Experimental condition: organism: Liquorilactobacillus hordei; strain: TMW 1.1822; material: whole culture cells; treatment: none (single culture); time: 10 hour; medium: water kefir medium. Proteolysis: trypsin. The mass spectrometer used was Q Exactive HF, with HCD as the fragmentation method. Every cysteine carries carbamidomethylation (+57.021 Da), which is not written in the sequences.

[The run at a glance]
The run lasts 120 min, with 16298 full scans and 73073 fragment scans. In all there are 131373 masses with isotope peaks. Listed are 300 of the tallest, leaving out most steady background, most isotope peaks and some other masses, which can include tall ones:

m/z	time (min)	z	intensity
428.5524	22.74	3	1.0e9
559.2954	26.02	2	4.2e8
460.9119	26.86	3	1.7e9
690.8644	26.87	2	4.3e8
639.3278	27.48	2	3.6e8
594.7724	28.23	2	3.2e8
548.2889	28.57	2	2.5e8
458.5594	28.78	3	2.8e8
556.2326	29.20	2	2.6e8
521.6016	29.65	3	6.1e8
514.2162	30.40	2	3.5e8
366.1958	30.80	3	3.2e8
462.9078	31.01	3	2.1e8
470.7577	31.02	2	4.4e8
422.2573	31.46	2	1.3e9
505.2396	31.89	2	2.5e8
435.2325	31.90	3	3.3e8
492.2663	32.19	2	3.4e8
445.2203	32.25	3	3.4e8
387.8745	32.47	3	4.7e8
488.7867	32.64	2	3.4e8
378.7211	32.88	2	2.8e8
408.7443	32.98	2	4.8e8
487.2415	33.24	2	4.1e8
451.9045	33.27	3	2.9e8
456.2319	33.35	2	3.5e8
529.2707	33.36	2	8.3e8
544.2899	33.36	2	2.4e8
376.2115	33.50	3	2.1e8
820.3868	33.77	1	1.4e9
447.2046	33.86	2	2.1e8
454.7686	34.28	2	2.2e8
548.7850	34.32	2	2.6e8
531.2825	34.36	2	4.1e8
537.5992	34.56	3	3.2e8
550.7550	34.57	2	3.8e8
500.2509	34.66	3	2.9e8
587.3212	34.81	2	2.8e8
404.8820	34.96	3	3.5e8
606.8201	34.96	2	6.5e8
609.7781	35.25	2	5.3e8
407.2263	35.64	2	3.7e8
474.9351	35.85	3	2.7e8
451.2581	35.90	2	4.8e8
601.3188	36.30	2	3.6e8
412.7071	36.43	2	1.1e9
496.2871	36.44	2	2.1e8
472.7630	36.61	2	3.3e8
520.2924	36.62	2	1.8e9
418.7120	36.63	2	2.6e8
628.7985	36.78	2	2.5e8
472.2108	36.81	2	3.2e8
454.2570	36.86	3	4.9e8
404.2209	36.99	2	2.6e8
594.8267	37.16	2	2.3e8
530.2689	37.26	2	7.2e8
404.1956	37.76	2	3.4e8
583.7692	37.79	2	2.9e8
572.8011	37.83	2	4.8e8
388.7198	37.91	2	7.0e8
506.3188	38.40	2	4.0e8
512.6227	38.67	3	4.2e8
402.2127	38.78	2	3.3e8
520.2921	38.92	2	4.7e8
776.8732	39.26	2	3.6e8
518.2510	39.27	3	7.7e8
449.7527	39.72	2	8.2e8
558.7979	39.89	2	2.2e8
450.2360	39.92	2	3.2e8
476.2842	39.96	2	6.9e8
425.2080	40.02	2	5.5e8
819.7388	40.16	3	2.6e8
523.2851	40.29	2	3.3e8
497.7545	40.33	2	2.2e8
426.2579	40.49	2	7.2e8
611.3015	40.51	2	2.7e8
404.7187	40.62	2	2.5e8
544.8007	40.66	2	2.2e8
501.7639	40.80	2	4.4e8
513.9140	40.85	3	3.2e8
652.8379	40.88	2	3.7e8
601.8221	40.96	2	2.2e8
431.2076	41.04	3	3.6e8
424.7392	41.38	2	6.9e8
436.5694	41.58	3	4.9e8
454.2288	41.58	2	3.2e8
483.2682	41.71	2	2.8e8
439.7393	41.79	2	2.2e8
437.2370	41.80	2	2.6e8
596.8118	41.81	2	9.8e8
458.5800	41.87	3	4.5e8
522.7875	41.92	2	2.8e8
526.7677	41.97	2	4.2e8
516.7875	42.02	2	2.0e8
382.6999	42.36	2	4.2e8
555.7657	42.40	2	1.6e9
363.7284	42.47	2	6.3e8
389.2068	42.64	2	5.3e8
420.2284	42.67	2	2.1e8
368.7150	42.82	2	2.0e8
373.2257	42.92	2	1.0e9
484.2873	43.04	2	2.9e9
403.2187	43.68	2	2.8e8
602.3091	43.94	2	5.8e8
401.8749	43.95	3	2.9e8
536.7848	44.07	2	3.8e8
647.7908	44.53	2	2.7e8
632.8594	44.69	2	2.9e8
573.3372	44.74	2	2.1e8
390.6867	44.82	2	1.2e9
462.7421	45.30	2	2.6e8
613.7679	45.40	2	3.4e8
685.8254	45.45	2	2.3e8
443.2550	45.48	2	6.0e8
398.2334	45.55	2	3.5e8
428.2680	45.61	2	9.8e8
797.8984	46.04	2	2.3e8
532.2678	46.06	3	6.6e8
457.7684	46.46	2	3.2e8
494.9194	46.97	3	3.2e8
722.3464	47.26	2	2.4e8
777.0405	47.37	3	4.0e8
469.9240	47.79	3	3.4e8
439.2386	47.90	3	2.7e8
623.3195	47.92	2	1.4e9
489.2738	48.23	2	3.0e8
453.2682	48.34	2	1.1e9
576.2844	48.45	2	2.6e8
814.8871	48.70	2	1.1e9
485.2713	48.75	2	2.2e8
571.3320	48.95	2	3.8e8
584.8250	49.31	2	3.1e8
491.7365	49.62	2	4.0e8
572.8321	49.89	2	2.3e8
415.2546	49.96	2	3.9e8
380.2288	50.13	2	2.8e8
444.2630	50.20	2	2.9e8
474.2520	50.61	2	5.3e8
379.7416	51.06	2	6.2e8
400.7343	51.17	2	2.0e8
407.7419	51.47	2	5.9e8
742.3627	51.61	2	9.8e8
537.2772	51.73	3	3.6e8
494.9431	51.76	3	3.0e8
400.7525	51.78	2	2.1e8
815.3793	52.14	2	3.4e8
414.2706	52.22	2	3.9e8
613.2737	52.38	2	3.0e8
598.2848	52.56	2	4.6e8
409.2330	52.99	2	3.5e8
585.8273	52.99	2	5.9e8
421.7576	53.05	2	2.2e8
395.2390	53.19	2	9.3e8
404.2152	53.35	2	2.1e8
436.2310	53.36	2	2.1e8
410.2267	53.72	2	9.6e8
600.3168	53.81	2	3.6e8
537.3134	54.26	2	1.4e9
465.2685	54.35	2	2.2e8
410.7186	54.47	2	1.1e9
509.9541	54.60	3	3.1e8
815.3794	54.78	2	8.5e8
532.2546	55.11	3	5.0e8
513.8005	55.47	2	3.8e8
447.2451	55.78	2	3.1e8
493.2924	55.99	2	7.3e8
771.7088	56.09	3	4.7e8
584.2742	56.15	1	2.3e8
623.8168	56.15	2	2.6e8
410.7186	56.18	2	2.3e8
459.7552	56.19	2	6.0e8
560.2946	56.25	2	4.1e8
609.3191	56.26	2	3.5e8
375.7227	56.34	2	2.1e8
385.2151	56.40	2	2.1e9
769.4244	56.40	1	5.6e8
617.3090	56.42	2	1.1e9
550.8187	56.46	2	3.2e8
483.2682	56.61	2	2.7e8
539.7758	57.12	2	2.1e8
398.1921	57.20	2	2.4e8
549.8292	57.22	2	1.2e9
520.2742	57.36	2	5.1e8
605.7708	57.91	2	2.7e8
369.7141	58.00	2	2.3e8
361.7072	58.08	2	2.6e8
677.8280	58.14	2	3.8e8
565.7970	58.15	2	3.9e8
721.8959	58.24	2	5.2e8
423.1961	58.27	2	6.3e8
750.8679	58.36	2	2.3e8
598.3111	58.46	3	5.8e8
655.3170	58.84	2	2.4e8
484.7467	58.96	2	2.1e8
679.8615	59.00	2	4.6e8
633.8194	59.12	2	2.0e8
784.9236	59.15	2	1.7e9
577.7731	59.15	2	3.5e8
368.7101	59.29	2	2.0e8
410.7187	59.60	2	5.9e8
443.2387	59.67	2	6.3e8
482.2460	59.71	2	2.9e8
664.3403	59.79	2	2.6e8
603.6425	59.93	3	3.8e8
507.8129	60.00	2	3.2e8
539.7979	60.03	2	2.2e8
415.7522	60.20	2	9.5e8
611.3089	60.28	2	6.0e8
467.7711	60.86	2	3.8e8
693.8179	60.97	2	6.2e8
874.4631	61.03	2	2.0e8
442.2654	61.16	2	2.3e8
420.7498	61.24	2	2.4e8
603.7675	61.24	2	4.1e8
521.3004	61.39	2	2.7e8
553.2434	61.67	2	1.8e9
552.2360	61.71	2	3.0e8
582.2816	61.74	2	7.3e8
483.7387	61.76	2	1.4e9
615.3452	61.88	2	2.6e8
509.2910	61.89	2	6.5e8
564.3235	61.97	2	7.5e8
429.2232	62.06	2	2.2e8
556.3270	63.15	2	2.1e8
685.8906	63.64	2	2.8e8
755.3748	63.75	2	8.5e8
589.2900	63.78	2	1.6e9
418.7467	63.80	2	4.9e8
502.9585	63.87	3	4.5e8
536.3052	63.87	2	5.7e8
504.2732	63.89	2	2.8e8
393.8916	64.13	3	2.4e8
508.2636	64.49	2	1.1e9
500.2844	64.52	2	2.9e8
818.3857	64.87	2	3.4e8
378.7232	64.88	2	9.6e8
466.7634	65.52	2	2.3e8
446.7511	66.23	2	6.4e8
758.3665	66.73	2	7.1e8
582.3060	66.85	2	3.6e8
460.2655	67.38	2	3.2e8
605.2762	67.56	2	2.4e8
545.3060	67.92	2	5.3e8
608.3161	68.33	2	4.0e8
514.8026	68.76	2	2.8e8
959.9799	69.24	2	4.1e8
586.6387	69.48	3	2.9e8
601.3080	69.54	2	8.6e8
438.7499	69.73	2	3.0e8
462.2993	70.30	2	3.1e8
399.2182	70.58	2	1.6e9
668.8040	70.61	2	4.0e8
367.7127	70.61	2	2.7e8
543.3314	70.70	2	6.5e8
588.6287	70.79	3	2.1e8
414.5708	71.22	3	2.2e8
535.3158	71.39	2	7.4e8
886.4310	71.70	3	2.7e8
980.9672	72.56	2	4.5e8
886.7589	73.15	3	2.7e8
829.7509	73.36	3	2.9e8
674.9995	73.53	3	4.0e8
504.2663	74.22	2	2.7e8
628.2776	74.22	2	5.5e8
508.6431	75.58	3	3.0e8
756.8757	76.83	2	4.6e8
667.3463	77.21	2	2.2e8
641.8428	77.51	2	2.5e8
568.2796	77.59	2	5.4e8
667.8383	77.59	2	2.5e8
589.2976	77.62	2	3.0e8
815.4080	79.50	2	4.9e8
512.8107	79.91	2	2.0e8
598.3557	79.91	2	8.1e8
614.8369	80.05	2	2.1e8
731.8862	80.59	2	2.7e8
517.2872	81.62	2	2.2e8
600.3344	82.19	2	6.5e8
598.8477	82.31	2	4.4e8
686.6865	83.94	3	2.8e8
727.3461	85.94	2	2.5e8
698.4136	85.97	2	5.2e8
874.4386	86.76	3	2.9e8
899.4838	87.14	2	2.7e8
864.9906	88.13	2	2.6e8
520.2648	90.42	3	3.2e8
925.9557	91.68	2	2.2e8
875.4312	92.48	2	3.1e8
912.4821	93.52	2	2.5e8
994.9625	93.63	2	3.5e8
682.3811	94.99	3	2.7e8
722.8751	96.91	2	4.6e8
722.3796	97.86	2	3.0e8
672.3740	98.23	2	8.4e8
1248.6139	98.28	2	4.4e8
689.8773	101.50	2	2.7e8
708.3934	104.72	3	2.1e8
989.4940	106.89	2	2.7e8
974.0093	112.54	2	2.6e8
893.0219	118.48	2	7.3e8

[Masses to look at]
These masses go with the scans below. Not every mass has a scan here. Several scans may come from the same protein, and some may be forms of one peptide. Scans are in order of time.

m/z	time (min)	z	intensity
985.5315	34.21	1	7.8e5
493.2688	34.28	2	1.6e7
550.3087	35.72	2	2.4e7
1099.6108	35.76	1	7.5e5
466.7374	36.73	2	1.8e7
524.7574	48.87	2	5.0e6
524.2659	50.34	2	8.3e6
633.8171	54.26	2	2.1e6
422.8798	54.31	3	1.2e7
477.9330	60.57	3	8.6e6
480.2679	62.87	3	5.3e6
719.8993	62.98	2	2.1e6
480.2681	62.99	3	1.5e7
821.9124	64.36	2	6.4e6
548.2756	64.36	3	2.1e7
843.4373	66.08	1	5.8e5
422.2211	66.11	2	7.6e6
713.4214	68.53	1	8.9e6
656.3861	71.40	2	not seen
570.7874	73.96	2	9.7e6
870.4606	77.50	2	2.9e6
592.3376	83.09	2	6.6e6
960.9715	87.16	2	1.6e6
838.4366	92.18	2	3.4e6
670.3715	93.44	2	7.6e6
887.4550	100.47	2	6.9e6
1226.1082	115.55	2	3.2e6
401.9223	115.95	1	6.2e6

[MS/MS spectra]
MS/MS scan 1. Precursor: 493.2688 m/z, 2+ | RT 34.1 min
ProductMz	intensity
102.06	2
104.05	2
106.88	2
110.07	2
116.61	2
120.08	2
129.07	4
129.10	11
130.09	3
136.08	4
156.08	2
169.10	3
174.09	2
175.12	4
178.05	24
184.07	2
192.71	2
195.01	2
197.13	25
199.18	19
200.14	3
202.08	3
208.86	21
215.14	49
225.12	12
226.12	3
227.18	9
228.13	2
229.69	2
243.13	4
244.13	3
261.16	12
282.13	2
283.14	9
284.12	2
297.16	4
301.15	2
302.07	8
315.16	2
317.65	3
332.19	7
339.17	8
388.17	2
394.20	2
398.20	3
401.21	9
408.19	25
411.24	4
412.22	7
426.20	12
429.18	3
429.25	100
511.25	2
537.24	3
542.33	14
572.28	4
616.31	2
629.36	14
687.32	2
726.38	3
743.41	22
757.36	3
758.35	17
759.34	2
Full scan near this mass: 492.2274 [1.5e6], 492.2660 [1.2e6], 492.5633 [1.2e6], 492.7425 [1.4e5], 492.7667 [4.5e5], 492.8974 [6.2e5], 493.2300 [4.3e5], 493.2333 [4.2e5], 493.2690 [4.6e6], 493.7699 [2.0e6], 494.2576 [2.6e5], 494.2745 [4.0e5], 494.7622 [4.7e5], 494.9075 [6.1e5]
Fragment matches: y2 +NK at 261.16, y3 +A at 332.19, y4 +P at 429.25, y5 +L at 542.33, y6 +S at 629.36, y7 +N at 743.41, b2 +EI at 243.13, y1-H2O at 129.10, y1-NH3 at 130.09, y2-NH3 at 244.13, y3-NH3 at 315.16, y4-H2O at 411.24, y4-NH3 at 412.22, y7-NH3 at 726.38, b2-H2O at 225.12, b3-H2O at 339.17, b4-H2O at 426.20, a1 at 102.06, a2 at 215.14, PA internal at 169.10, NS-CO internal at 174.09, NS-H2O internal at 184.07, IN-CO internal at 200.14, NS internal at 202.08, IN internal at 228.13, PAN internal at 283.14
Suggested sequence: EINSLPANK
Probability: 99%
From: Ribonuclease J (rnj, A0A3S6QPX3, Liquorilactobacillus hordei)

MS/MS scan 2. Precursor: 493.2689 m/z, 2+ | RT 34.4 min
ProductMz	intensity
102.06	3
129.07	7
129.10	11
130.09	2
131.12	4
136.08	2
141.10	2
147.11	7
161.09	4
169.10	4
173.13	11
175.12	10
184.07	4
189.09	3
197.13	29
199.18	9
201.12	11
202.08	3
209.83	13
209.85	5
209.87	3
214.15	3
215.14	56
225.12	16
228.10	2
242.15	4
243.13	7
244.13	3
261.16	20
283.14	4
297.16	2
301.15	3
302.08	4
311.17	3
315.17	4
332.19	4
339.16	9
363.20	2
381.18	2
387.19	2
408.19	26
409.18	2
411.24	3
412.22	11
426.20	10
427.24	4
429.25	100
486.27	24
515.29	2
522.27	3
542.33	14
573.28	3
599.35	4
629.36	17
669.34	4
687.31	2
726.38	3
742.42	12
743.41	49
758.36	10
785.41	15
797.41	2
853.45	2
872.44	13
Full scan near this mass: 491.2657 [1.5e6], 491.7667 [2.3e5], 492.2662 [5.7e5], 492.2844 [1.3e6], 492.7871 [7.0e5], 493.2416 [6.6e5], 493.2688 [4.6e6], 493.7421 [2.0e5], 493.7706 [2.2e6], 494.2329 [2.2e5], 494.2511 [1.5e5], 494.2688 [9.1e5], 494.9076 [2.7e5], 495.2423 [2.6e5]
Same precursor as scan 1 and at about the same time. The peaks in common include scan 1's b2, y2, y3, y4, y5, y6 and y7.
Fragment matches: y1 +K at 147.11, y2 +N at 261.16, y3 +A at 332.19, y4 +P at 429.25, y5 +L at 542.33, y6 +S at 629.36, y7 +N at 743.41, b2 +EI at 243.13, y1-H2O at 129.10, y1-NH3 at 130.09, y2-NH3 at 244.13, y3-NH3 at 315.17, y4-H2O at 411.24, y4-NH3 at 412.22, y7-NH3 at 726.38, y7-H2O^2 at 363.20, b2-H2O at 225.12, b3-H2O at 339.16, b4-H2O at 426.20, a1 at 102.06, a2 at 215.14, PA-CO internal at 141.10, PA internal at 169.10, SL-CO internal at 173.13, NS-H2O internal at 184.07, SL internal at 201.12, NS internal at 202.08, PAN internal at 283.14
Suggested sequence: EINSLPANK
Probability: 99%
From: Ribonuclease J (rnj, A0A3S6QPX3, Liquorilactobacillus hordei)

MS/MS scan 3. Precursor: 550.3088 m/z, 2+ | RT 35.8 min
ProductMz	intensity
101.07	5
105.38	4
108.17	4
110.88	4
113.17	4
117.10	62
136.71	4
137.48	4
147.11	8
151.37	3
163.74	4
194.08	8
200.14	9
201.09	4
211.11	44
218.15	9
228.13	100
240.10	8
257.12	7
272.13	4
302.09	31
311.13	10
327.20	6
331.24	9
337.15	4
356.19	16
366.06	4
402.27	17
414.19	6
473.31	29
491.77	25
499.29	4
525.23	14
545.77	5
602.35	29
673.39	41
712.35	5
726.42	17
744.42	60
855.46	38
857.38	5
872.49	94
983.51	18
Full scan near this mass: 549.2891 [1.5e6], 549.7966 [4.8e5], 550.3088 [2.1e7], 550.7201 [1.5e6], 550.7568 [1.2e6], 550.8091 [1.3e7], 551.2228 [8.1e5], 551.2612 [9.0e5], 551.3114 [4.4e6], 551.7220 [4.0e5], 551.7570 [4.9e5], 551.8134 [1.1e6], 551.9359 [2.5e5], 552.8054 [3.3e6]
Fragment matches: y1 +K at 147.11, y2 +A at 218.15, y3 +L at 331.24, y4 +A at 402.27, y5 +A at 473.31, y6 +E at 602.35, y7 +A at 673.39, y8 +A at 744.42, y9 +Q at 872.49, b2 +VQ at 228.13, b3 +Q at 356.19, y8-H2O at 726.42, y9-NH3 at 855.46, y10-NH3 at 983.51, y10-H2O^2 at 491.77, b2-NH3 at 211.11, a2 at 200.14, AE internal at 201.09, QQ internal at 257.12, AAE internal at 272.13, AALA internal at 327.20, Q immonium at 101.07
Suggested sequence: VQQAAEAALAK
Probability: 99%
From: Ribonuclease J (rnj, A0A3S6QPX3, Liquorilactobacillus hordei)

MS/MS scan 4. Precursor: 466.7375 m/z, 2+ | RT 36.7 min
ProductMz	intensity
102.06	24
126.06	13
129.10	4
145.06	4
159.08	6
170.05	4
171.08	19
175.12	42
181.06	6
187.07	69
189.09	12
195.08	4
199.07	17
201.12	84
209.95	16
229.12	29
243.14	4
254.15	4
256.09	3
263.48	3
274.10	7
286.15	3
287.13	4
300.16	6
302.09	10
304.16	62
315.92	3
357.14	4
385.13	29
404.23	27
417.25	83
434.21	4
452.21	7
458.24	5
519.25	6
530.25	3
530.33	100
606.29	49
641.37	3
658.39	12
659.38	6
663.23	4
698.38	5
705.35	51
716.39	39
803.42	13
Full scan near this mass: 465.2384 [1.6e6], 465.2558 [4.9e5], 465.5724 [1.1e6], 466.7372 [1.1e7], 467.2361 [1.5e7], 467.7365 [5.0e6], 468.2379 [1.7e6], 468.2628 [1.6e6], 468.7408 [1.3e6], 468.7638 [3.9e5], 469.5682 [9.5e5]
Fragment matches: y1 +R at 175.12, y2 +E at 304.16, y3 +I at 417.25, y4 +L at 530.33, y6 +GE at 716.39, y7 +S at 803.42, b3 +ESG at 274.10, y2-H2O at 286.15, y2-NH3 at 287.13, y6-H2O at 698.38, b2-H2O at 199.07, b3-H2O at 256.09, b4-H2O at 385.13, a1 at 102.06, a2 at 189.09, SG internal at 145.06, GE-CO internal at 159.08, GE internal at 187.07, EL internal at 243.14, GEL internal at 300.16
Suggested sequence: ESGELIER
Probability: 99%
From: Ribonuclease J (rnj, A0A3S6QPX3, Liquorilactobacillus hordei)
Likely co-fragmented peptide: DIVSDTGAR, 2+, precursor 467.23. Ions: b2 at 229.12, y4 at 404.23, y5 at 519.25, b5 at 530.25, y6 at 606.29, y7 at 705.35

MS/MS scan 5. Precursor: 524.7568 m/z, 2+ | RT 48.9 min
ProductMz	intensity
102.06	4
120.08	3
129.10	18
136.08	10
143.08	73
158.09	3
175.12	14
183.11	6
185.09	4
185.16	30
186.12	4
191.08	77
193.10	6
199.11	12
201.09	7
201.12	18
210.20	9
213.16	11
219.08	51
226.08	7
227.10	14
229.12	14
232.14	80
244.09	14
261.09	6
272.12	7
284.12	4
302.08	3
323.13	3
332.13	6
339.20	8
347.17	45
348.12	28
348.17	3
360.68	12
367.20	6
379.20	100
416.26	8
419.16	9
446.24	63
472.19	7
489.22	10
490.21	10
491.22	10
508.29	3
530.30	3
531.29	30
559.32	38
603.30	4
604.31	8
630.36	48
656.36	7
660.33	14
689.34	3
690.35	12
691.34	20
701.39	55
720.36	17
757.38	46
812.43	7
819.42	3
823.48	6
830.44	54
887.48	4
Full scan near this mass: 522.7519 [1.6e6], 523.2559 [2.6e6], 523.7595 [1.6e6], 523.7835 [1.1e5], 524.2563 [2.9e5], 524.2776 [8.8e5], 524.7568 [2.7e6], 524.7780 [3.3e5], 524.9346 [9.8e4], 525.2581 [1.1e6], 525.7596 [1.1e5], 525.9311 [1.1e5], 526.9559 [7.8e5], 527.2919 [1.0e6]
Fragment matches: y1 +R at 175.12, y2 +G at 232.14, y3 +N[Deamidated] at 347.17, y4 +V at 446.24, y5 +I at 559.32, y6 +A at 630.36, y7 +A at 701.39, y8 +E at 830.44, b2 +SM at 219.08, b3 +E at 348.12, b4 +A at 419.16, y1-NH3 at 158.09, y8-H2O at 812.43, b5-H2O at 472.19, a2 at 191.08, AA internal at 143.08, IV-CO internal at 185.16, EA internal at 201.09, IV internal at 213.16, ME internal at 261.09, EAA internal at 272.12, MEA internal at 332.13, E immonium at 102.06
Suggested sequence: SMEAAIVN[Deamidated]GR
Probability: 99%
From: Ribonuclease J (rnj, A0A3S6QPX3, Liquorilactobacillus hordei)

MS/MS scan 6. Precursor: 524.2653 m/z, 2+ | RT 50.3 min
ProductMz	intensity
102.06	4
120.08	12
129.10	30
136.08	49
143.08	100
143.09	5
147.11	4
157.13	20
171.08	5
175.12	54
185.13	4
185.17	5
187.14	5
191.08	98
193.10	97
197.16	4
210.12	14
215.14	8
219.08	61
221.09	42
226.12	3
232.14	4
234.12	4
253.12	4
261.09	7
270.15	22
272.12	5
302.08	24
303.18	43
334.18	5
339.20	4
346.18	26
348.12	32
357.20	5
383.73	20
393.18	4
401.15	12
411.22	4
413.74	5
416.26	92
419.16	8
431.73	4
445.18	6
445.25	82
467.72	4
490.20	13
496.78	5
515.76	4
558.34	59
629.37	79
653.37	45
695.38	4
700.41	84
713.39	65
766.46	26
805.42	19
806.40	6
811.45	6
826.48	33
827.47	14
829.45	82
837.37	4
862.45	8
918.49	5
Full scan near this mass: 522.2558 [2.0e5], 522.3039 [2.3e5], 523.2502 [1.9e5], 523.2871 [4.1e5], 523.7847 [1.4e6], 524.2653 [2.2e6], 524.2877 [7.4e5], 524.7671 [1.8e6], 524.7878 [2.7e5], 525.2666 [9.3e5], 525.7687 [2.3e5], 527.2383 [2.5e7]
Compared with scan 5, the neutral mass is about 0.98 Da lighter. Shared peaks include scan 5's b2, b3, b4, y1 and y2. Shifted by that mass: that scan's y3 to 346.18, y4 to 445.25, y5 to 558.34, y6 to 629.37, y7 to 700.41.
Fragment matches: y1 +R at 175.12, y2 +G at 232.14, y3 +N at 346.18, y4 +V at 445.25, y5 +I at 558.34, y6 +A at 629.37, y7 +A at 700.41, y8 +E at 829.45, b2 +SM at 219.08, b3 +E at 348.12, b4 +A at 419.16, b5 +A at 490.20, y8-H2O at 811.45, b4-H2O at 401.15, a2 at 191.08, AA internal at 143.08, AI-CO internal at 157.13, AI internal at 185.13, ME internal at 261.09, EAA internal at 272.12, E immonium at 102.06
Suggested sequence: SMEAAIVNGR
Probability: 99%
From: Ribonuclease J (rnj, A0A3S6QPX3, Liquorilactobacillus hordei)

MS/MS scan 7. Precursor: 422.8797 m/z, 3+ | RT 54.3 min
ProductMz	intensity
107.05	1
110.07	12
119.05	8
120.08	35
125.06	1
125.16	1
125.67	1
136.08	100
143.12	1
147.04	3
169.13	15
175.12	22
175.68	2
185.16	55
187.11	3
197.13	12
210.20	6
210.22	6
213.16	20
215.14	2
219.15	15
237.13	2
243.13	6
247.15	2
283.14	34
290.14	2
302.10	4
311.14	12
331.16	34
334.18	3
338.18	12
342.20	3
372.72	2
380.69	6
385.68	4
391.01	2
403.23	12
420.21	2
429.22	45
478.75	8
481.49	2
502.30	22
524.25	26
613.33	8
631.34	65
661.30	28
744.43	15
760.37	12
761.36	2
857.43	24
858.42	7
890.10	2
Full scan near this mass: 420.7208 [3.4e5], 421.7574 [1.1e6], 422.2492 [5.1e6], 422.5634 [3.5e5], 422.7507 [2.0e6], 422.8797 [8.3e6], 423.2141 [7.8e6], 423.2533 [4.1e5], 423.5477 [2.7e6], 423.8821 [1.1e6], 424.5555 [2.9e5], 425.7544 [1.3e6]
Fragment matches: y1 +R at 175.12, y2 +Y at 338.18, y4 +GE at 524.25, y5 +H at 661.30, y5^2 at 331.16, y6 +V at 760.37, y6^2 at 380.69, y7 +P at 857.43, y7^2 at 429.22, y8^2 +V at 478.75, b2 +YF at 311.14, y7-H2O^2 at 420.21, a2 at 283.14, VP-CO internal at 169.13, VP internal at 197.13, FV-CO internal at 219.15, VH internal at 237.13, FV internal at 247.15, PVH internal at 334.18, H immonium at 110.07, F immonium at 120.08, Y immonium at 136.08
Suggested sequence: YFVPVHGEYR
Probability: 99%
From: Ribonuclease J (rnj, A0A3S6QPX3, Liquorilactobacillus hordei)
Likely co-fragmented peptide: VLEVIDR, 2+, precursor 422.25. Ions: b2 at 213.16, y2 at 290.14, b3 at 342.20, y3 at 403.23, y4 at 502.30, y5 at 631.34, y6 at 744.43

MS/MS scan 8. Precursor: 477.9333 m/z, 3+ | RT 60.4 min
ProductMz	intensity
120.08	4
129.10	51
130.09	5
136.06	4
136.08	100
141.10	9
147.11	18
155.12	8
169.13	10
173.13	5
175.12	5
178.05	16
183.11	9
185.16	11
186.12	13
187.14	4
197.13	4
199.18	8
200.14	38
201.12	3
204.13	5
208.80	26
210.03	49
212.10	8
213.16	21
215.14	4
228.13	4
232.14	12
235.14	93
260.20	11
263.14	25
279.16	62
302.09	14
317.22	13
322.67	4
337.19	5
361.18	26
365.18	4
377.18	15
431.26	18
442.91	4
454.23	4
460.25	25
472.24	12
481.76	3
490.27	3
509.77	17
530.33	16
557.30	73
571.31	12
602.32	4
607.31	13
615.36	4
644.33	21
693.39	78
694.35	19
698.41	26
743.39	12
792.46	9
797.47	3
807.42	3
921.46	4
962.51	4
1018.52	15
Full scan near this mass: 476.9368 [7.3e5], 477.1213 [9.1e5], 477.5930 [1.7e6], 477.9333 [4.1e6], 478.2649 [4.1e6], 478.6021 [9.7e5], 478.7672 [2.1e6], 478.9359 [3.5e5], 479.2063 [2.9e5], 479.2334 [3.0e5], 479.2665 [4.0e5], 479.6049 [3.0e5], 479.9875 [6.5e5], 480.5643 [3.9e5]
Fragment matches: y1 +K at 147.11, y2 +L at 260.20, y5 +ESM at 607.31, y6 +S at 694.35, y7 +L at 807.42, y8 +N at 921.46, y9 +P at 1018.52, y9^2 at 509.77, y11^2 +GK at 602.32, b2 +NL at 228.13, y1-H2O at 129.10, y1-NH3 at 130.09, y4-H2O at 460.25, a2 at 200.14
Suggested sequence: NLGKPNLSESMLK as its M+1 isotope
Probability: 90%
From: Ribonuclease J (rnj, A0A3S6QPX3, Liquorilactobacillus hordei)

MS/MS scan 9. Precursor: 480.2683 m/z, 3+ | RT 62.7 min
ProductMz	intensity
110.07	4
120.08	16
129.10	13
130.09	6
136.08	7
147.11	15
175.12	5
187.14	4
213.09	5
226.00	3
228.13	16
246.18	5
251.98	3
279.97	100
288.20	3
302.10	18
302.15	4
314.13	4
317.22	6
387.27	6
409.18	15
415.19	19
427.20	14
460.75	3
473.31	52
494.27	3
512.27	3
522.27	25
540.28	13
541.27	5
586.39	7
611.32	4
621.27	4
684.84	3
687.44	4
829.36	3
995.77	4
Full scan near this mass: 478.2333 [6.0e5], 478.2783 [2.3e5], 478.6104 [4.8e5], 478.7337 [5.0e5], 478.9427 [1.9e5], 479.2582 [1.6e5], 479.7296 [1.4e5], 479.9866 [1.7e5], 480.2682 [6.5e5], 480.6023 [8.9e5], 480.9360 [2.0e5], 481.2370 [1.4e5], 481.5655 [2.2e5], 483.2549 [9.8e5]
Fragment matches: y1 +K at 147.11, y2 +V at 246.18, y3 +A at 317.22, y5 +GV at 473.31, y6 +L at 586.39, y7 +T at 687.44, b4 at 427.20, b5 +I at 540.28, y1-H2O at 129.10, y1-NH3 at 130.09, b4-H2O at 409.18, b5-H2O at 522.27, GVA internal at 228.13, PDT internal at 314.13, H immonium at 110.07
Suggested sequence: TTHSIPDTLGVAVK
Probability: 99%
From: Ribonuclease J (rnj, A0A3S6QPX3, Liquorilactobacillus hordei)

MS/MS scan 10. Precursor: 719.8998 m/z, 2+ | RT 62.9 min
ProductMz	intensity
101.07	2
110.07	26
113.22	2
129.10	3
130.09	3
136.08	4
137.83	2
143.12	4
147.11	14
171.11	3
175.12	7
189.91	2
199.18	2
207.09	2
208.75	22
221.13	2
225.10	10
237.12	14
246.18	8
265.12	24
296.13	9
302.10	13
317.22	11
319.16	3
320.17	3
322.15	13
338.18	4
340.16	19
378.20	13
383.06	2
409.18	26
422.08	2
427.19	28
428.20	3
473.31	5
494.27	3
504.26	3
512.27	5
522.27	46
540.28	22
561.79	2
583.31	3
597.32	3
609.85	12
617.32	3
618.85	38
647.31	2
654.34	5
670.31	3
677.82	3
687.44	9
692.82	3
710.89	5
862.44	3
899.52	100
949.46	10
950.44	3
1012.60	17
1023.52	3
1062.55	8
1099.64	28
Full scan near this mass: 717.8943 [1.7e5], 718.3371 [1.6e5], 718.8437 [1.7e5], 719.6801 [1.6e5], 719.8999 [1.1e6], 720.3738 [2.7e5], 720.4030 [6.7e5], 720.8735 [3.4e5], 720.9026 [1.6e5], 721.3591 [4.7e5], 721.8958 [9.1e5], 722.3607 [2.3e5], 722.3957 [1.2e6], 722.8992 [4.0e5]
The same neutral mass as scan 9, in a different charge state and at about the same time. The peaks in common include that scan's b4, b5, y1, y2, y3, y5 and y7.
Fragment matches: y1 +K at 147.11, y2 +V at 246.18, y3 +A at 317.22, y5 +GV at 473.31, y7 +TL at 687.44, y9 +PD at 899.52, y10 +I at 1012.60, y11 +S at 1099.64, y12^2 +H at 618.85, b3 +TTH at 340.16, b4 +S at 427.19, b5 +I at 540.28, b10 at 1023.52, b11^2 +V at 561.79, b12^2 +A at 597.32, y1-H2O at 129.10, y1-NH3 at 130.09, y12-H2O^2 at 609.85, b3-H2O at 322.15, b4-H2O at 409.18, b5-H2O at 522.27, parent-H2O^2 at 710.89, LG-CO internal at 143.12, LG internal at 171.11, HS-H2O internal at 207.09, HS internal at 225.10, HSI-H2O internal at 320.17, HSI internal at 338.18, PDTLGV internal at 583.31, H immonium at 110.07
Suggested sequence: TTHSIPDTLGVAVK
Probability: 99%
From: Ribonuclease J (rnj, A0A3S6QPX3, Liquorilactobacillus hordei)

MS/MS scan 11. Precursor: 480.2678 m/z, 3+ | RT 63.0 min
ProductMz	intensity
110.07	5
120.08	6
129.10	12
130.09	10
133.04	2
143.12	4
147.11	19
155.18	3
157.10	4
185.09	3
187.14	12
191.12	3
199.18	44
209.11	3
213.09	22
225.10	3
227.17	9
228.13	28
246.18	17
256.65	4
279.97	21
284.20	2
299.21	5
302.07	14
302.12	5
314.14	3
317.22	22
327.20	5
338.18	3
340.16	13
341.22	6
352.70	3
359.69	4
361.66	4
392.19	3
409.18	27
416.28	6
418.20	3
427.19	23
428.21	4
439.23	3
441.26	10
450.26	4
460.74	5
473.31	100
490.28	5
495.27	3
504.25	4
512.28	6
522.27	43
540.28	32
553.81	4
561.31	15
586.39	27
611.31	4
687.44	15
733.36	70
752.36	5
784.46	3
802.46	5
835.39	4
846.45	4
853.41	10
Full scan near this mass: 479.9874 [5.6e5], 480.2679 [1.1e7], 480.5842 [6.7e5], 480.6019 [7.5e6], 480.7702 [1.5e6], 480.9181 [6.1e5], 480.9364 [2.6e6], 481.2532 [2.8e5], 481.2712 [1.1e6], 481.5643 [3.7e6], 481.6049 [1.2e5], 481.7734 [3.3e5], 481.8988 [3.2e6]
The same precursor as scan 9 and at about the same time. Recurring here: that scan's b4, b5, y1, y2, y3, y5, y6 and y7.
Fragment matches: y1 +K at 147.11, y2 +V at 246.18, y3 +A at 317.22, y4 +V at 416.28, y5 +G at 473.31, y6 +L at 586.39, y7 +T at 687.44, y8 +D at 802.46, y9^2 +P at 450.26, b3 +TTH at 340.16, b4 +S at 427.19, b5 +I at 540.28, b7 +PD at 752.36, b8 +T at 853.41, y1-H2O at 129.10, y1-NH3 at 130.09, y3-H2O at 299.21, y8-H2O at 784.46, y9-H2O^2 at 441.26, b2-H2O at 185.09, b4-H2O at 409.18, b5-H2O at 522.27, b8-H2O at 835.39, b8-H2O^2 at 418.20, a5 at 512.28, GV internal at 157.10, PD internal at 213.09, HS internal at 225.10, GVA internal at 228.13, PDT internal at 314.14, GVAV internal at 327.20, HSI internal at 338.18, LGVA internal at 341.22, H immonium at 110.07
Suggested sequence: TTHSIPDTLGVAVK
Probability: 99%
From: Ribonuclease J (rnj, A0A3S6QPX3, Liquorilactobacillus hordei)

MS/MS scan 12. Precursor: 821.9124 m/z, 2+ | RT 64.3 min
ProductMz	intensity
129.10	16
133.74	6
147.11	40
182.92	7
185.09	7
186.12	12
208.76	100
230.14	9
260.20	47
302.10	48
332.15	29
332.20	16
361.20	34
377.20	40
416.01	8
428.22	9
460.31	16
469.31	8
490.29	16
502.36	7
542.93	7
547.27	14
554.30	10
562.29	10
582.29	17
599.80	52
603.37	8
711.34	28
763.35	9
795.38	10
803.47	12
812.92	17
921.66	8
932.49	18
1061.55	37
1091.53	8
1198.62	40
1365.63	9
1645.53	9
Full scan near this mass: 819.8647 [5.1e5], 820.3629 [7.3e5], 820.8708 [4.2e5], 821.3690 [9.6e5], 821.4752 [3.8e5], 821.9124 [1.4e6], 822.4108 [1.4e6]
Fragment matches: y1 +K at 147.11, y2 +L at 260.20, y4 +TV at 460.31, y8 at 932.49, y9 +E at 1061.55, y10 +H at 1198.62, y10^2 at 599.80, b3 +TTE at 332.15, b5 +LH at 582.29, b6 +E at 711.34, y1-H2O at 129.10, b2-H2O at 185.09, b12-H2O at 1365.63, a5 at 554.30, parent-H2O^2 at 812.92
Suggested sequence: TTELHEIDEDTVLK
Probability: 99%
From: Ribonuclease J (rnj, A0A3S6QPX3, Liquorilactobacillus hordei)

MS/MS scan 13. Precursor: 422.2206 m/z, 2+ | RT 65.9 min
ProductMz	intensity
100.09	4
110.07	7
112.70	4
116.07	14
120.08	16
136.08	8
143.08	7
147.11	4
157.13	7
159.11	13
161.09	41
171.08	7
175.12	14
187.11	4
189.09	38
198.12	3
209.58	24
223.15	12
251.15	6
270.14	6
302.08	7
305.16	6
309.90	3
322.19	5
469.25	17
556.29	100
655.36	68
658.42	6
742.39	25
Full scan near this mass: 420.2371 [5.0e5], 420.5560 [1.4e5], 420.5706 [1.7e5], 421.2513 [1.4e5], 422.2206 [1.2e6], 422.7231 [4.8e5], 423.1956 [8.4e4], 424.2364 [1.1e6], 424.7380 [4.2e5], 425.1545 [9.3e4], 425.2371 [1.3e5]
Fragment matches: y1 +R at 175.12, y2 +F at 322.19, y3 +F at 469.25, y4 +S at 556.29, y5 +V at 655.36, y6 +S at 742.39, b2 +TS at 189.09, y2-NH3 at 305.16, b2-H2O at 171.08, b3-H2O at 270.14, a2 at 161.09, SV-CO internal at 159.11, SV internal at 187.11, F immonium at 120.08
Suggested sequence: TSVSFFR
Probability: 99%
From: Ribonuclease J (rnj, A0A3S6QPX3, Liquorilactobacillus hordei)

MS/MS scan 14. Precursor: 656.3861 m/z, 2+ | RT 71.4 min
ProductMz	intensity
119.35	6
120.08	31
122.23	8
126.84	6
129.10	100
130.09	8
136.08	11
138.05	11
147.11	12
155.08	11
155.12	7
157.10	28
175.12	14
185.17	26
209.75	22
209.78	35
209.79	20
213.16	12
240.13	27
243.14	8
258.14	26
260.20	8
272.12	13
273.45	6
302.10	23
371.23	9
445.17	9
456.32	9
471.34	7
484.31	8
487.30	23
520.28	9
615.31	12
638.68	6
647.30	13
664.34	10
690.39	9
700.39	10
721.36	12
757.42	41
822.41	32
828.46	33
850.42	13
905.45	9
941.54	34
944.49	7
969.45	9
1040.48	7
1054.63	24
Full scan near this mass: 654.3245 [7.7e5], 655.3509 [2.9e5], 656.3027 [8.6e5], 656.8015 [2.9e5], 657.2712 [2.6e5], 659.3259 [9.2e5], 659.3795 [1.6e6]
Fragment matches: y1 +R at 175.12, y7 at 757.42, y8 +A at 828.46, y9 +L at 941.54, y10 +I at 1054.63, b2 +KE at 258.14, b3 +I at 371.23, b4 +L at 484.31, b2-H2O at 240.13, a4 at 456.32
Suggested sequence: KEILAGPDLLSR
Probability: 99%
From: Ribonuclease J (rnj, A0A3S6QPX3, Liquorilactobacillus hordei)

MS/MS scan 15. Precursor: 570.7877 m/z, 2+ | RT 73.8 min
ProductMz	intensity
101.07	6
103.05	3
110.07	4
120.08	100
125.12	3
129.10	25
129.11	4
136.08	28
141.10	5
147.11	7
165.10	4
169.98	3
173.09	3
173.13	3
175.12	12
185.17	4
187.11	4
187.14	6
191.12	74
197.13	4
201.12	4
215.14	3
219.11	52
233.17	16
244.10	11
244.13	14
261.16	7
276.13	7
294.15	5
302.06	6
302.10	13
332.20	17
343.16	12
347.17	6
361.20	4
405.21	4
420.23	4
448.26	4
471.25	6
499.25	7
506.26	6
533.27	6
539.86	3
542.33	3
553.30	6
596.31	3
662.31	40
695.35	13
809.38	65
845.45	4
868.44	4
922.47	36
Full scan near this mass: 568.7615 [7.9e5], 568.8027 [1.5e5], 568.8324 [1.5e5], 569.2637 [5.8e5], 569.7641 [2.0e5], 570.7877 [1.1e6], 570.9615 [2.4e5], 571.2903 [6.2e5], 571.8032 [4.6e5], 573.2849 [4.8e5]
Fragment matches: y1 +R at 175.12, y3 +TE at 405.21, y4 +Q at 533.27, y5 +E at 662.31, y6 +F at 809.38, y7 +L at 922.47, b2 +AF at 219.11, b3 +L at 332.20, a2 at 191.12, FL-CO internal at 233.17, FL internal at 261.16, Q immonium at 101.07, F immonium at 120.08, R immonium at 129.11
Suggested sequence: AFLFEQTER
Probability: 99%
From: Ribonuclease J (rnj, A0A3S6QPX3, Liquorilactobacillus hordei)

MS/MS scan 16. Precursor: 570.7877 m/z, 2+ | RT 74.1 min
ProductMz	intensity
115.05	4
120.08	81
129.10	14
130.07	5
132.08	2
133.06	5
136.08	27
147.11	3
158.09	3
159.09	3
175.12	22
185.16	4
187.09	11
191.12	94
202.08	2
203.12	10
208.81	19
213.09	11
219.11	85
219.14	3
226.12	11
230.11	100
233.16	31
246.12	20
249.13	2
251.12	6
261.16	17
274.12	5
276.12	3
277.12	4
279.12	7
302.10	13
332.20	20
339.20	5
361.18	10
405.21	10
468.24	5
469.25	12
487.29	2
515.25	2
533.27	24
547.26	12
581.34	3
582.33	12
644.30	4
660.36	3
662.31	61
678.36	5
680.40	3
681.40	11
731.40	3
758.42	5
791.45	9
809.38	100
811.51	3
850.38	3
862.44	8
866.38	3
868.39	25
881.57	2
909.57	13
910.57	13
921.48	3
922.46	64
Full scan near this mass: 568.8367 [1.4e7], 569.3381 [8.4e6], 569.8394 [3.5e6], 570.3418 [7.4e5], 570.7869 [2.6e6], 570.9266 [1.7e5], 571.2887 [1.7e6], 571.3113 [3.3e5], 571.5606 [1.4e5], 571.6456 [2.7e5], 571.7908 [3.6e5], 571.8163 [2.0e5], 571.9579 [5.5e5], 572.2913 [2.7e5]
The same precursor as scan 15 and at about the same time. Recurring here: that scan's b2, b3, y1, y3, y4, y5, y6 and y7.
Fragment matches: y1 +R at 175.12, y3 +TE at 405.21, y4 +Q at 533.27, y5 +E at 662.31, y6 +F at 809.38, y7 +L at 922.46, b2 +AF at 219.11, b3 +L at 332.20, y1-NH3 at 158.09, y4-H2O at 515.25, y5-H2O at 644.30, a2 at 191.12, QT internal at 230.11, FL-CO internal at 233.16, FE-CO internal at 249.13, FL internal at 261.16, FE internal at 277.12, F immonium at 120.08
Suggested sequence: AFLFEQTER
Probability: 99%
From: Ribonuclease J (rnj, A0A3S6QPX3, Liquorilactobacillus hordei)

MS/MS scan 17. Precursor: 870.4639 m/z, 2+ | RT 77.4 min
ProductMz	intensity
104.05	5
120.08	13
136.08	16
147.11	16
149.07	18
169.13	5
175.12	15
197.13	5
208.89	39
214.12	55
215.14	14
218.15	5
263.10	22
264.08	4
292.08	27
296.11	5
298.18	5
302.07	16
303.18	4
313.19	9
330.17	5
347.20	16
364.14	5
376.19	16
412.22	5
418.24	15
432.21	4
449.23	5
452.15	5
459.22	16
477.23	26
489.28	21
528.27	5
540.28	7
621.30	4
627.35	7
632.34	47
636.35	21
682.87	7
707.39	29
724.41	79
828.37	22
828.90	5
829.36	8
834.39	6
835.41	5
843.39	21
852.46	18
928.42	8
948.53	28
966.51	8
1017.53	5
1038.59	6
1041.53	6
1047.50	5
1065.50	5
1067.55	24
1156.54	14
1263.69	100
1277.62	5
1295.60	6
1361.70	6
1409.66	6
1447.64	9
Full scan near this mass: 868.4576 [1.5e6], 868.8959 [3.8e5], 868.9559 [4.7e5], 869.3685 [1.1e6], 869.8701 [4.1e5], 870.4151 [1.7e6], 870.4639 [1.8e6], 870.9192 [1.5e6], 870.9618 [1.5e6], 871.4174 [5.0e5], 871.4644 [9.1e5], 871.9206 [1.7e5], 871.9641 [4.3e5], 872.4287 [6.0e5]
Fragment matches: y1 +R at 175.12, y2 +Q at 303.18, y5 +PNL at 627.35, y6 +P at 724.41, y7 +Q at 852.46, y8 +N at 966.51, y9 +T at 1067.55, y11 +PV at 1263.69, y11^2 at 632.34, y12^2 +T at 682.87, b2 +FD at 263.10, b3 +L at 376.19, b4 +T at 477.23, y6-NH3 at 707.39, b4-H2O at 459.22, a4 at 449.23, PV-CO internal at 169.13, PV internal at 197.13, LT internal at 215.14, TPV internal at 298.18, PVTNQ internal at 540.28, F immonium at 120.08
Suggested sequence: FDLTPVTNQPPNLQR
Probability: 90%
From: Ribonuclease J (rnj, A0A3S6QPX3, Liquorilactobacillus hordei)

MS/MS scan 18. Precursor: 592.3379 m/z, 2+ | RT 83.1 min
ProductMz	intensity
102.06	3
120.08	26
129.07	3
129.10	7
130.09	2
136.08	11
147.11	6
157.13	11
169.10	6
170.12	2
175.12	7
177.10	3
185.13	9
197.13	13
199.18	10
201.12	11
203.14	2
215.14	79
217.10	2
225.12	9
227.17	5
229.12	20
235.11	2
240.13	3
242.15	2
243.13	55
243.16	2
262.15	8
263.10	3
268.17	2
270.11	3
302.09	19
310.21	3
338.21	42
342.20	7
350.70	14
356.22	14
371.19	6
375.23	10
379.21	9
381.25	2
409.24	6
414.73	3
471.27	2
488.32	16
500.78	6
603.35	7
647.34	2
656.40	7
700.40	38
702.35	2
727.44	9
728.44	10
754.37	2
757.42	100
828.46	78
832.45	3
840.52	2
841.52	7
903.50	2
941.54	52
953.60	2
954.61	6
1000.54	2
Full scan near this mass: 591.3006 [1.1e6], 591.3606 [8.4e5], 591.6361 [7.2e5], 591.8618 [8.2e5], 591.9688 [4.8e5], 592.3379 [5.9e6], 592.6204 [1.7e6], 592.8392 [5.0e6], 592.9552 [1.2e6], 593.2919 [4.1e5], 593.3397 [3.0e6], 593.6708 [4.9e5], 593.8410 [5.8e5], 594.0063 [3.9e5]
Against scan 14, this peptide measures about 128.10 Da lighter. Recurring here: scan 14's y1, y7, y8 and y9. Moved by the same mass: scan 14's b3 to 243.13 (b2 here), b4 to 356.22 (b3 here).
Fragment matches: y1 +R at 175.12, y2 +S at 262.15, y3 +L at 375.23, y4 +L at 488.32, y5 +D at 603.35, y6 +P at 700.40, y6^2 at 350.70, y7 +G at 757.42, y7^2 at 379.21, y8 +A at 828.46, y8^2 at 414.73, y9 +L at 941.54, y9^2 at 471.27, b2 +EI at 243.13, b3 +L at 356.22, b2-H2O at 225.12, b3-H2O at 338.21, b4-H2O at 409.24, a1 at 102.06, a2 at 215.14, AG internal at 129.07, LA-CO internal at 157.13, LA internal at 185.13, IL-CO internal at 199.18, LS internal at 201.12, IL internal at 227.17, DL internal at 229.12, LAG internal at 242.15, GPD internal at 270.11, DLL internal at 342.20
Suggested sequence: EILAGPDLLSR
Probability: 99%
From: Ribonuclease J (rnj, A0A3S6QPX3, Liquorilactobacillus hordei)

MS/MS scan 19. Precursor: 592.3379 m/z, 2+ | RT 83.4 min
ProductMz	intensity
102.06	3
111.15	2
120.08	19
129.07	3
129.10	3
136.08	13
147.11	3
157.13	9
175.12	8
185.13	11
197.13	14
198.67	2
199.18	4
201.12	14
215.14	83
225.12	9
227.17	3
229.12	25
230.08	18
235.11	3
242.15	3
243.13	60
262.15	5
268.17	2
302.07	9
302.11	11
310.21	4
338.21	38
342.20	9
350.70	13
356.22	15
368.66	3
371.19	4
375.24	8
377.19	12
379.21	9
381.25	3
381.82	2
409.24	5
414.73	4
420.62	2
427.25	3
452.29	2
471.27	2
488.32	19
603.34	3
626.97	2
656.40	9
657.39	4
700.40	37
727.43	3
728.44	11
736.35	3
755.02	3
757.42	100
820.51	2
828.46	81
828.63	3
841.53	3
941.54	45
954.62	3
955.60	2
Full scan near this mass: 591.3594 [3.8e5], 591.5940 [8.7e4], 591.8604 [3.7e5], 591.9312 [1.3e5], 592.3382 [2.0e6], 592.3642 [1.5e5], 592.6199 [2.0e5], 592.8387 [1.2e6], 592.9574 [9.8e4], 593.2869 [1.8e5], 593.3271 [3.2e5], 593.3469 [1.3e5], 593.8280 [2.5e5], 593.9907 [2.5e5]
The same precursor as scan 18 and at about the same time. Shared peaks include that scan's y6, y6^2, y7, y7^2, y8, y8^2, y9 and y9^2.
Fragment matches: y1 +R at 175.12, y2 +S at 262.15, y3 +L at 375.24, y4 +L at 488.32, y5 +D at 603.34, y6 +P at 700.40, y6^2 at 350.70, y7 +G at 757.42, y7^2 at 379.21, y8 +A at 828.46, y8^2 at 414.73, y9 +L at 941.54, y9^2 at 471.27, b2 +EI at 243.13, b3 +L at 356.22, b4 +A at 427.25, b2-H2O at 225.12, b3-H2O at 338.21, b4-H2O at 409.24, a1 at 102.06, a2 at 215.14, AG internal at 129.07, LA-CO internal at 157.13, LA internal at 185.13, IL-CO internal at 199.18, LS internal at 201.12, IL internal at 227.17, DL internal at 229.12, LAG internal at 242.15, DLL internal at 342.20
Suggested sequence: EILAGPDLLSR
Probability: 99%
From: Ribonuclease J (rnj, A0A3S6QPX3, Liquorilactobacillus hordei)

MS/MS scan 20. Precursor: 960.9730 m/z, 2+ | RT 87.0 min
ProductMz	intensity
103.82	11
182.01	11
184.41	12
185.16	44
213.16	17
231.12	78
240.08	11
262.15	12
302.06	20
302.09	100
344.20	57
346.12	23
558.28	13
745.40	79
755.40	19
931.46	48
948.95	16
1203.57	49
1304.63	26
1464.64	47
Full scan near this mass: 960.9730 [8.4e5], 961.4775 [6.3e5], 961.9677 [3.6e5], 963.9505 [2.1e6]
Fragment matches: y2 +SR at 262.15, y7 at 745.40, y9 +GE at 931.46, y12 +GSQ at 1203.57, y13 +T at 1304.63, y14 +C at 1464.64, b2 +VM at 231.12, b3 +I at 344.20
Suggested sequence: VMILCTGSQGEPMAALSR
Probability: 90%
From: Ribonuclease J (rnj, A0A3S6QPX3, Liquorilactobacillus hordei)

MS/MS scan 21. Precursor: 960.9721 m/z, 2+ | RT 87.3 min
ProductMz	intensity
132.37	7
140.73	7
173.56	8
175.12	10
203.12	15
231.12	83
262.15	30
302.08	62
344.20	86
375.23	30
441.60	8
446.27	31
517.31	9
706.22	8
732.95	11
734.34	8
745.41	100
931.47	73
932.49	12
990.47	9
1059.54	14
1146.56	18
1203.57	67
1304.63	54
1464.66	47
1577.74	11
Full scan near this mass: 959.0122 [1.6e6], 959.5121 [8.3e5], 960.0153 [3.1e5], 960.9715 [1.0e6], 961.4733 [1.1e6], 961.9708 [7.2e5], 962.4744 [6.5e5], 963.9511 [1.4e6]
Same precursor as scan 20 and at about the same time. Recurring here: scan 20's b2, b3, y2, y7, y9, y12, y13 and y14.
Fragment matches: y1 +R at 175.12, y2 +S at 262.15, y3 +L at 375.23, y4 +A at 446.27, y5 +A at 517.31, y7 +PM at 745.41, y9 +GE at 931.47, y10 +Q at 1059.54, y11 +S at 1146.56, y12 +G at 1203.57, y13 +T at 1304.63, y14 +C at 1464.66, y15 +L at 1577.74, b2 +VM at 231.12, b3 +I at 344.20, b9 at 990.47, a2 at 203.12
Suggested sequence: VMILCTGSQGEPMAALSR
Probability: 99%
From: Ribonuclease J (rnj, A0A3S6QPX3, Liquorilactobacillus hordei)

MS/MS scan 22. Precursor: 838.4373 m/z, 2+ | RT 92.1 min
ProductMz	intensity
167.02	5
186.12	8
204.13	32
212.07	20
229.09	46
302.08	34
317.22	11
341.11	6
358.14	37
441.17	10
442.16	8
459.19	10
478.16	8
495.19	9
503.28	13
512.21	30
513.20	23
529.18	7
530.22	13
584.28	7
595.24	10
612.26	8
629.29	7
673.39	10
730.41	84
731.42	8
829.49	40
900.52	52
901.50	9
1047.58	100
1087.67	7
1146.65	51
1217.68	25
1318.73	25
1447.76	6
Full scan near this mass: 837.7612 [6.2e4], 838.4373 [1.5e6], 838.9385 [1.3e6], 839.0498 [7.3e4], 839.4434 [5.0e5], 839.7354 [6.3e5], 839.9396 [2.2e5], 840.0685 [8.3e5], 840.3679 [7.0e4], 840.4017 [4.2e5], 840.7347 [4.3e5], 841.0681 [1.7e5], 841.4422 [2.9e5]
Fragment matches: y2 +GK at 204.13, y3 +I at 317.22, y5 +GE at 503.28, y7 +GL at 673.39, y8 +G at 730.41, y9 +V at 829.49, y10 +A at 900.52, y11 +F at 1047.58, y12 +V at 1146.65, y13 +A at 1217.68, y14 +T at 1318.73, y15 +E at 1447.76, b2 +NN at 229.09, b3 +E at 358.14, b4 +T at 459.19, b5 +A at 530.22, b6 +V at 629.29, y2-H2O at 186.12, b2-NH3 at 212.07, b3-NH3 at 341.11, b4-H2O at 441.17, b4-NH3 at 442.16, b5-H2O at 512.21, b5-NH3 at 513.20, b6-NH3 at 612.26
Suggested sequence: NNETAVFAVGGLGEIGK
Probability: 99%
From: Ribonuclease J (rnj, A0A3S6QPX3, Liquorilactobacillus hordei)

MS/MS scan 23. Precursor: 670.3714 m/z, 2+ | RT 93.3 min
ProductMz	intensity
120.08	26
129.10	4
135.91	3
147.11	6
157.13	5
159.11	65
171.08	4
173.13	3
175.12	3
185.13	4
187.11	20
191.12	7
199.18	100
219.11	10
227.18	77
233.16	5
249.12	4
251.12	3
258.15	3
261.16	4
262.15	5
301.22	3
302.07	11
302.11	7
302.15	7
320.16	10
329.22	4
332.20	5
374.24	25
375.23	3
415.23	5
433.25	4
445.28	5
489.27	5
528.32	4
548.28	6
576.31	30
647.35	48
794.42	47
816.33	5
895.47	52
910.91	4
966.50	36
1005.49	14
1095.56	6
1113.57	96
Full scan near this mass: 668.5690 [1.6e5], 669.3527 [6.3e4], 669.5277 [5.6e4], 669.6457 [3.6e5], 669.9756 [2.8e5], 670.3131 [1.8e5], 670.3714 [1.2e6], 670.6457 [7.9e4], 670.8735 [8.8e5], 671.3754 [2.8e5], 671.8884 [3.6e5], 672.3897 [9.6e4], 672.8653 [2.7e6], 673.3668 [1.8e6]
Fragment matches: y1 +R at 175.12, y2 +S at 262.15, y3 +I at 375.23, y4 +N at 489.27, y5 +S at 576.31, y6 +A at 647.35, y7 +F at 794.42, y8 +T at 895.47, y9 +A at 966.50, y10 +F at 1113.57, b2 +II at 227.18, b3 +F at 374.24, b4 +A at 445.28, y10-H2O at 1095.56, y10-H2O^2 at 548.28, b5-H2O at 528.32, a2 at 199.18, FA-CO internal at 191.12, FA internal at 219.11, IF-CO internal at 233.16, TF internal at 249.12, IF internal at 261.16, FAT-H2O internal at 302.15, FAT internal at 320.16, IFA internal at 332.20, IFAT internal at 433.25, F immonium at 120.08
Suggested sequence: IIFATFASNISR
Probability: 99%
From: Ribonuclease J (rnj, A0A3S6QPX3, Liquorilactobacillus hordei)

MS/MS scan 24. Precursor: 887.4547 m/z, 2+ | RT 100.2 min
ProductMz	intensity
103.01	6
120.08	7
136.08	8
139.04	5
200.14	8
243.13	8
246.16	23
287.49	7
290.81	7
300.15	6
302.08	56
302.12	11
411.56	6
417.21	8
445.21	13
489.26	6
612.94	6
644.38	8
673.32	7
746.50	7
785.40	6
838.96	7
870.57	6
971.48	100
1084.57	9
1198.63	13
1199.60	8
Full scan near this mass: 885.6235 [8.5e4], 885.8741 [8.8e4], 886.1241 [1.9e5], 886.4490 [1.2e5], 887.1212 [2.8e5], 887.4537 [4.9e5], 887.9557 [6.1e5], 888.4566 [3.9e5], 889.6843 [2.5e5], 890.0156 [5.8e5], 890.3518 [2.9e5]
Fragment matches: y2 +AR at 246.16, y6 at 644.38, y9 +PDD at 971.48, y10 +I at 1084.57, y11 +N at 1198.63, b2 +EL at 243.13, b3 +G at 300.15, b4-H2O at 445.21, b6-NH3 at 673.32, b7-H2O at 785.40, Y immonium at 136.08
Suggested sequence: ELGYLNIPDDALVDAR
Probability: 90%
From: Ribonuclease J (rnj, A0A3S6QPX3, Liquorilactobacillus hordei)

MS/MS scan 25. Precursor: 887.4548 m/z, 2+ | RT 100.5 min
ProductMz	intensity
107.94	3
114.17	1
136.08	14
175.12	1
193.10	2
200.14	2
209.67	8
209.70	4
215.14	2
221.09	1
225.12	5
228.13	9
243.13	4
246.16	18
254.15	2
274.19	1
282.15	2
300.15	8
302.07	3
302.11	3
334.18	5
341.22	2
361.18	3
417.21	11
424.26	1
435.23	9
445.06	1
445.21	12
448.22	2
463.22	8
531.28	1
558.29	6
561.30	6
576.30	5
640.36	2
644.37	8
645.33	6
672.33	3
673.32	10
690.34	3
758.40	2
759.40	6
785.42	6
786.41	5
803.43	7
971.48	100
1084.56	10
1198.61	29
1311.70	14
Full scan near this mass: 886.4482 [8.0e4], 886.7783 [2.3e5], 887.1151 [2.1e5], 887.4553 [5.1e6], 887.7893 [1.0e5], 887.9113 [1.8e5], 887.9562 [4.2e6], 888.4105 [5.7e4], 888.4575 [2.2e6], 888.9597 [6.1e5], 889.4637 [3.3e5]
The same precursor as scan 24 and at about the same time. Recurring here: that scan's b2, b3, y2, y6, y9, y10 and y11.
Fragment matches: y1 +R at 175.12, y2 +A at 246.16, y3 +D at 361.18, y6 +ALV at 644.37, y7 +D at 759.40, y9 +PD at 971.48, y10 +I at 1084.56, y11 +N at 1198.61, y12 +L at 1311.70, b2 +EL at 243.13, b3 +G at 300.15, b4 +Y at 463.22, b5 +L at 576.30, b6 +N at 690.34, b7 +I at 803.43, b2-H2O at 225.12, b3-H2O at 282.15, b4-H2O at 445.21, b5-H2O at 558.29, b6-H2O at 672.33, b6-NH3 at 673.32, b7-H2O at 785.42, b7-NH3 at 786.41, a2 at 215.14, a4 at 435.23, GY-CO internal at 193.10, LN-CO internal at 200.14, GY internal at 221.09, LN internal at 228.13, LGY internal at 334.18, LNI internal at 341.22, GYLN internal at 448.22, Y immonium at 136.08
Suggested sequence: ELGYLNIPDDALVDAR
Probability: 99%
From: Ribonuclease J (rnj, A0A3S6QPX3, Liquorilactobacillus hordei)

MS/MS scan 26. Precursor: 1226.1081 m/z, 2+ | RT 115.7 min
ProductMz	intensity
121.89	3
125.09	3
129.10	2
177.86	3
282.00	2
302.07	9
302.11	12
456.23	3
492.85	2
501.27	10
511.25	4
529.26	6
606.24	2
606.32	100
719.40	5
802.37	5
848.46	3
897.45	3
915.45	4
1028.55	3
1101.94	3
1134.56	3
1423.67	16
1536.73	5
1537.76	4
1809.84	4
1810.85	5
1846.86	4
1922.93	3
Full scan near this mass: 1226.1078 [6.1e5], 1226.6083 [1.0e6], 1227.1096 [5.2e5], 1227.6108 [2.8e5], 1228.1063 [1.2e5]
Fragment matches: y5 at 606.32, y6 +I at 719.40, y7 +E at 848.46, y10 +TNA at 1134.56, y13 +SDS at 1423.67, y14 +L at 1536.73, y16 +CL at 1809.84, y17 +L at 1922.93, b6 at 529.26, b8 +LC at 802.37, b9 +L at 915.45, b10 +L at 1028.55, y1-H2O at 129.10, b6-H2O at 511.25, b9-H2O at 897.45, y16 13C at 1810.85
Suggested sequence: LGSDGVLCLLSDSTNAEIPNFTK
Probability: 90%
From: Ribonuclease J (rnj, A0A3S6QPX3, Liquorilactobacillus hordei)

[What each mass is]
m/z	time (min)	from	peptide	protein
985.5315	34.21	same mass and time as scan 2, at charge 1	EINSLPANK	rnj
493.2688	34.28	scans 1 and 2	EINSLPANK	rnj
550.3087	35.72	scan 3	VQQAAEAALAK	rnj
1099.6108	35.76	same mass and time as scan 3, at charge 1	VQQAAEAALAK	rnj
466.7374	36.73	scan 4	ESGELIER	rnj
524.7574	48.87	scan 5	SMEAAIVN[Deamidated]GR	rnj
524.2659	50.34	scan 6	SMEAAIVNGR	rnj
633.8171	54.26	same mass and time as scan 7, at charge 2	YFVPVHGEYR	rnj
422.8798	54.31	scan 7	YFVPVHGEYR	rnj
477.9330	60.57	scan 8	NLGKPNLSESMLK as its M+1 isotope	rnj
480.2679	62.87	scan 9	TTHSIPDTLGVAVK	rnj
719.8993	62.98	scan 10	TTHSIPDTLGVAVK	rnj
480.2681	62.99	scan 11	TTHSIPDTLGVAVK	rnj
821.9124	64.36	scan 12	TTELHEIDEDTVLK	rnj
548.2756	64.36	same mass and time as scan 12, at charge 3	TTELHEIDEDTVLK	rnj
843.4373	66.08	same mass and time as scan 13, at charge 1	TSVSFFR	rnj
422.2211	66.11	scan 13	TSVSFFR	rnj
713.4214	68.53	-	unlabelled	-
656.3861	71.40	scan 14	KEILAGPDLLSR	rnj
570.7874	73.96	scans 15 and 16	AFLFEQTER	rnj
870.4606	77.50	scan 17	FDLTPVTNQPPNLQR	rnj
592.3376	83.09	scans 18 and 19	EILAGPDLLSR	rnj
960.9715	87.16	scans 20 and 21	VMILCTGSQGEPMAALSR	rnj
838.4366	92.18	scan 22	NNETAVFAVGGLGEIGK	rnj
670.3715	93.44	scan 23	IIFATFASNISR	rnj
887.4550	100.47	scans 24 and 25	ELGYLNIPDDALVDAR	rnj
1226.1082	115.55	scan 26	LGSDGVLCLLSDSTNAEIPNFTK	rnj
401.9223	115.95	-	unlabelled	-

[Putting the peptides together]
- Scans 1, 2, 3, 4, 5, 6, 7, 8, 9, 10, 11, 12, 13, 14, 15, 16, 17, 18, 19, 20, 21, 22, 23, 24, 25 and 26: 18 peptides of Ribonuclease J (rnj, A0A3S6QPX3, Liquorilactobacillus hordei). These scans cover residues 8-24, 118-131, 135-155, 169-183, 187-209, 229-251, 261-313, 388-397, 481-492, 499-506, 518-530 and 539-547 of its 558 residues.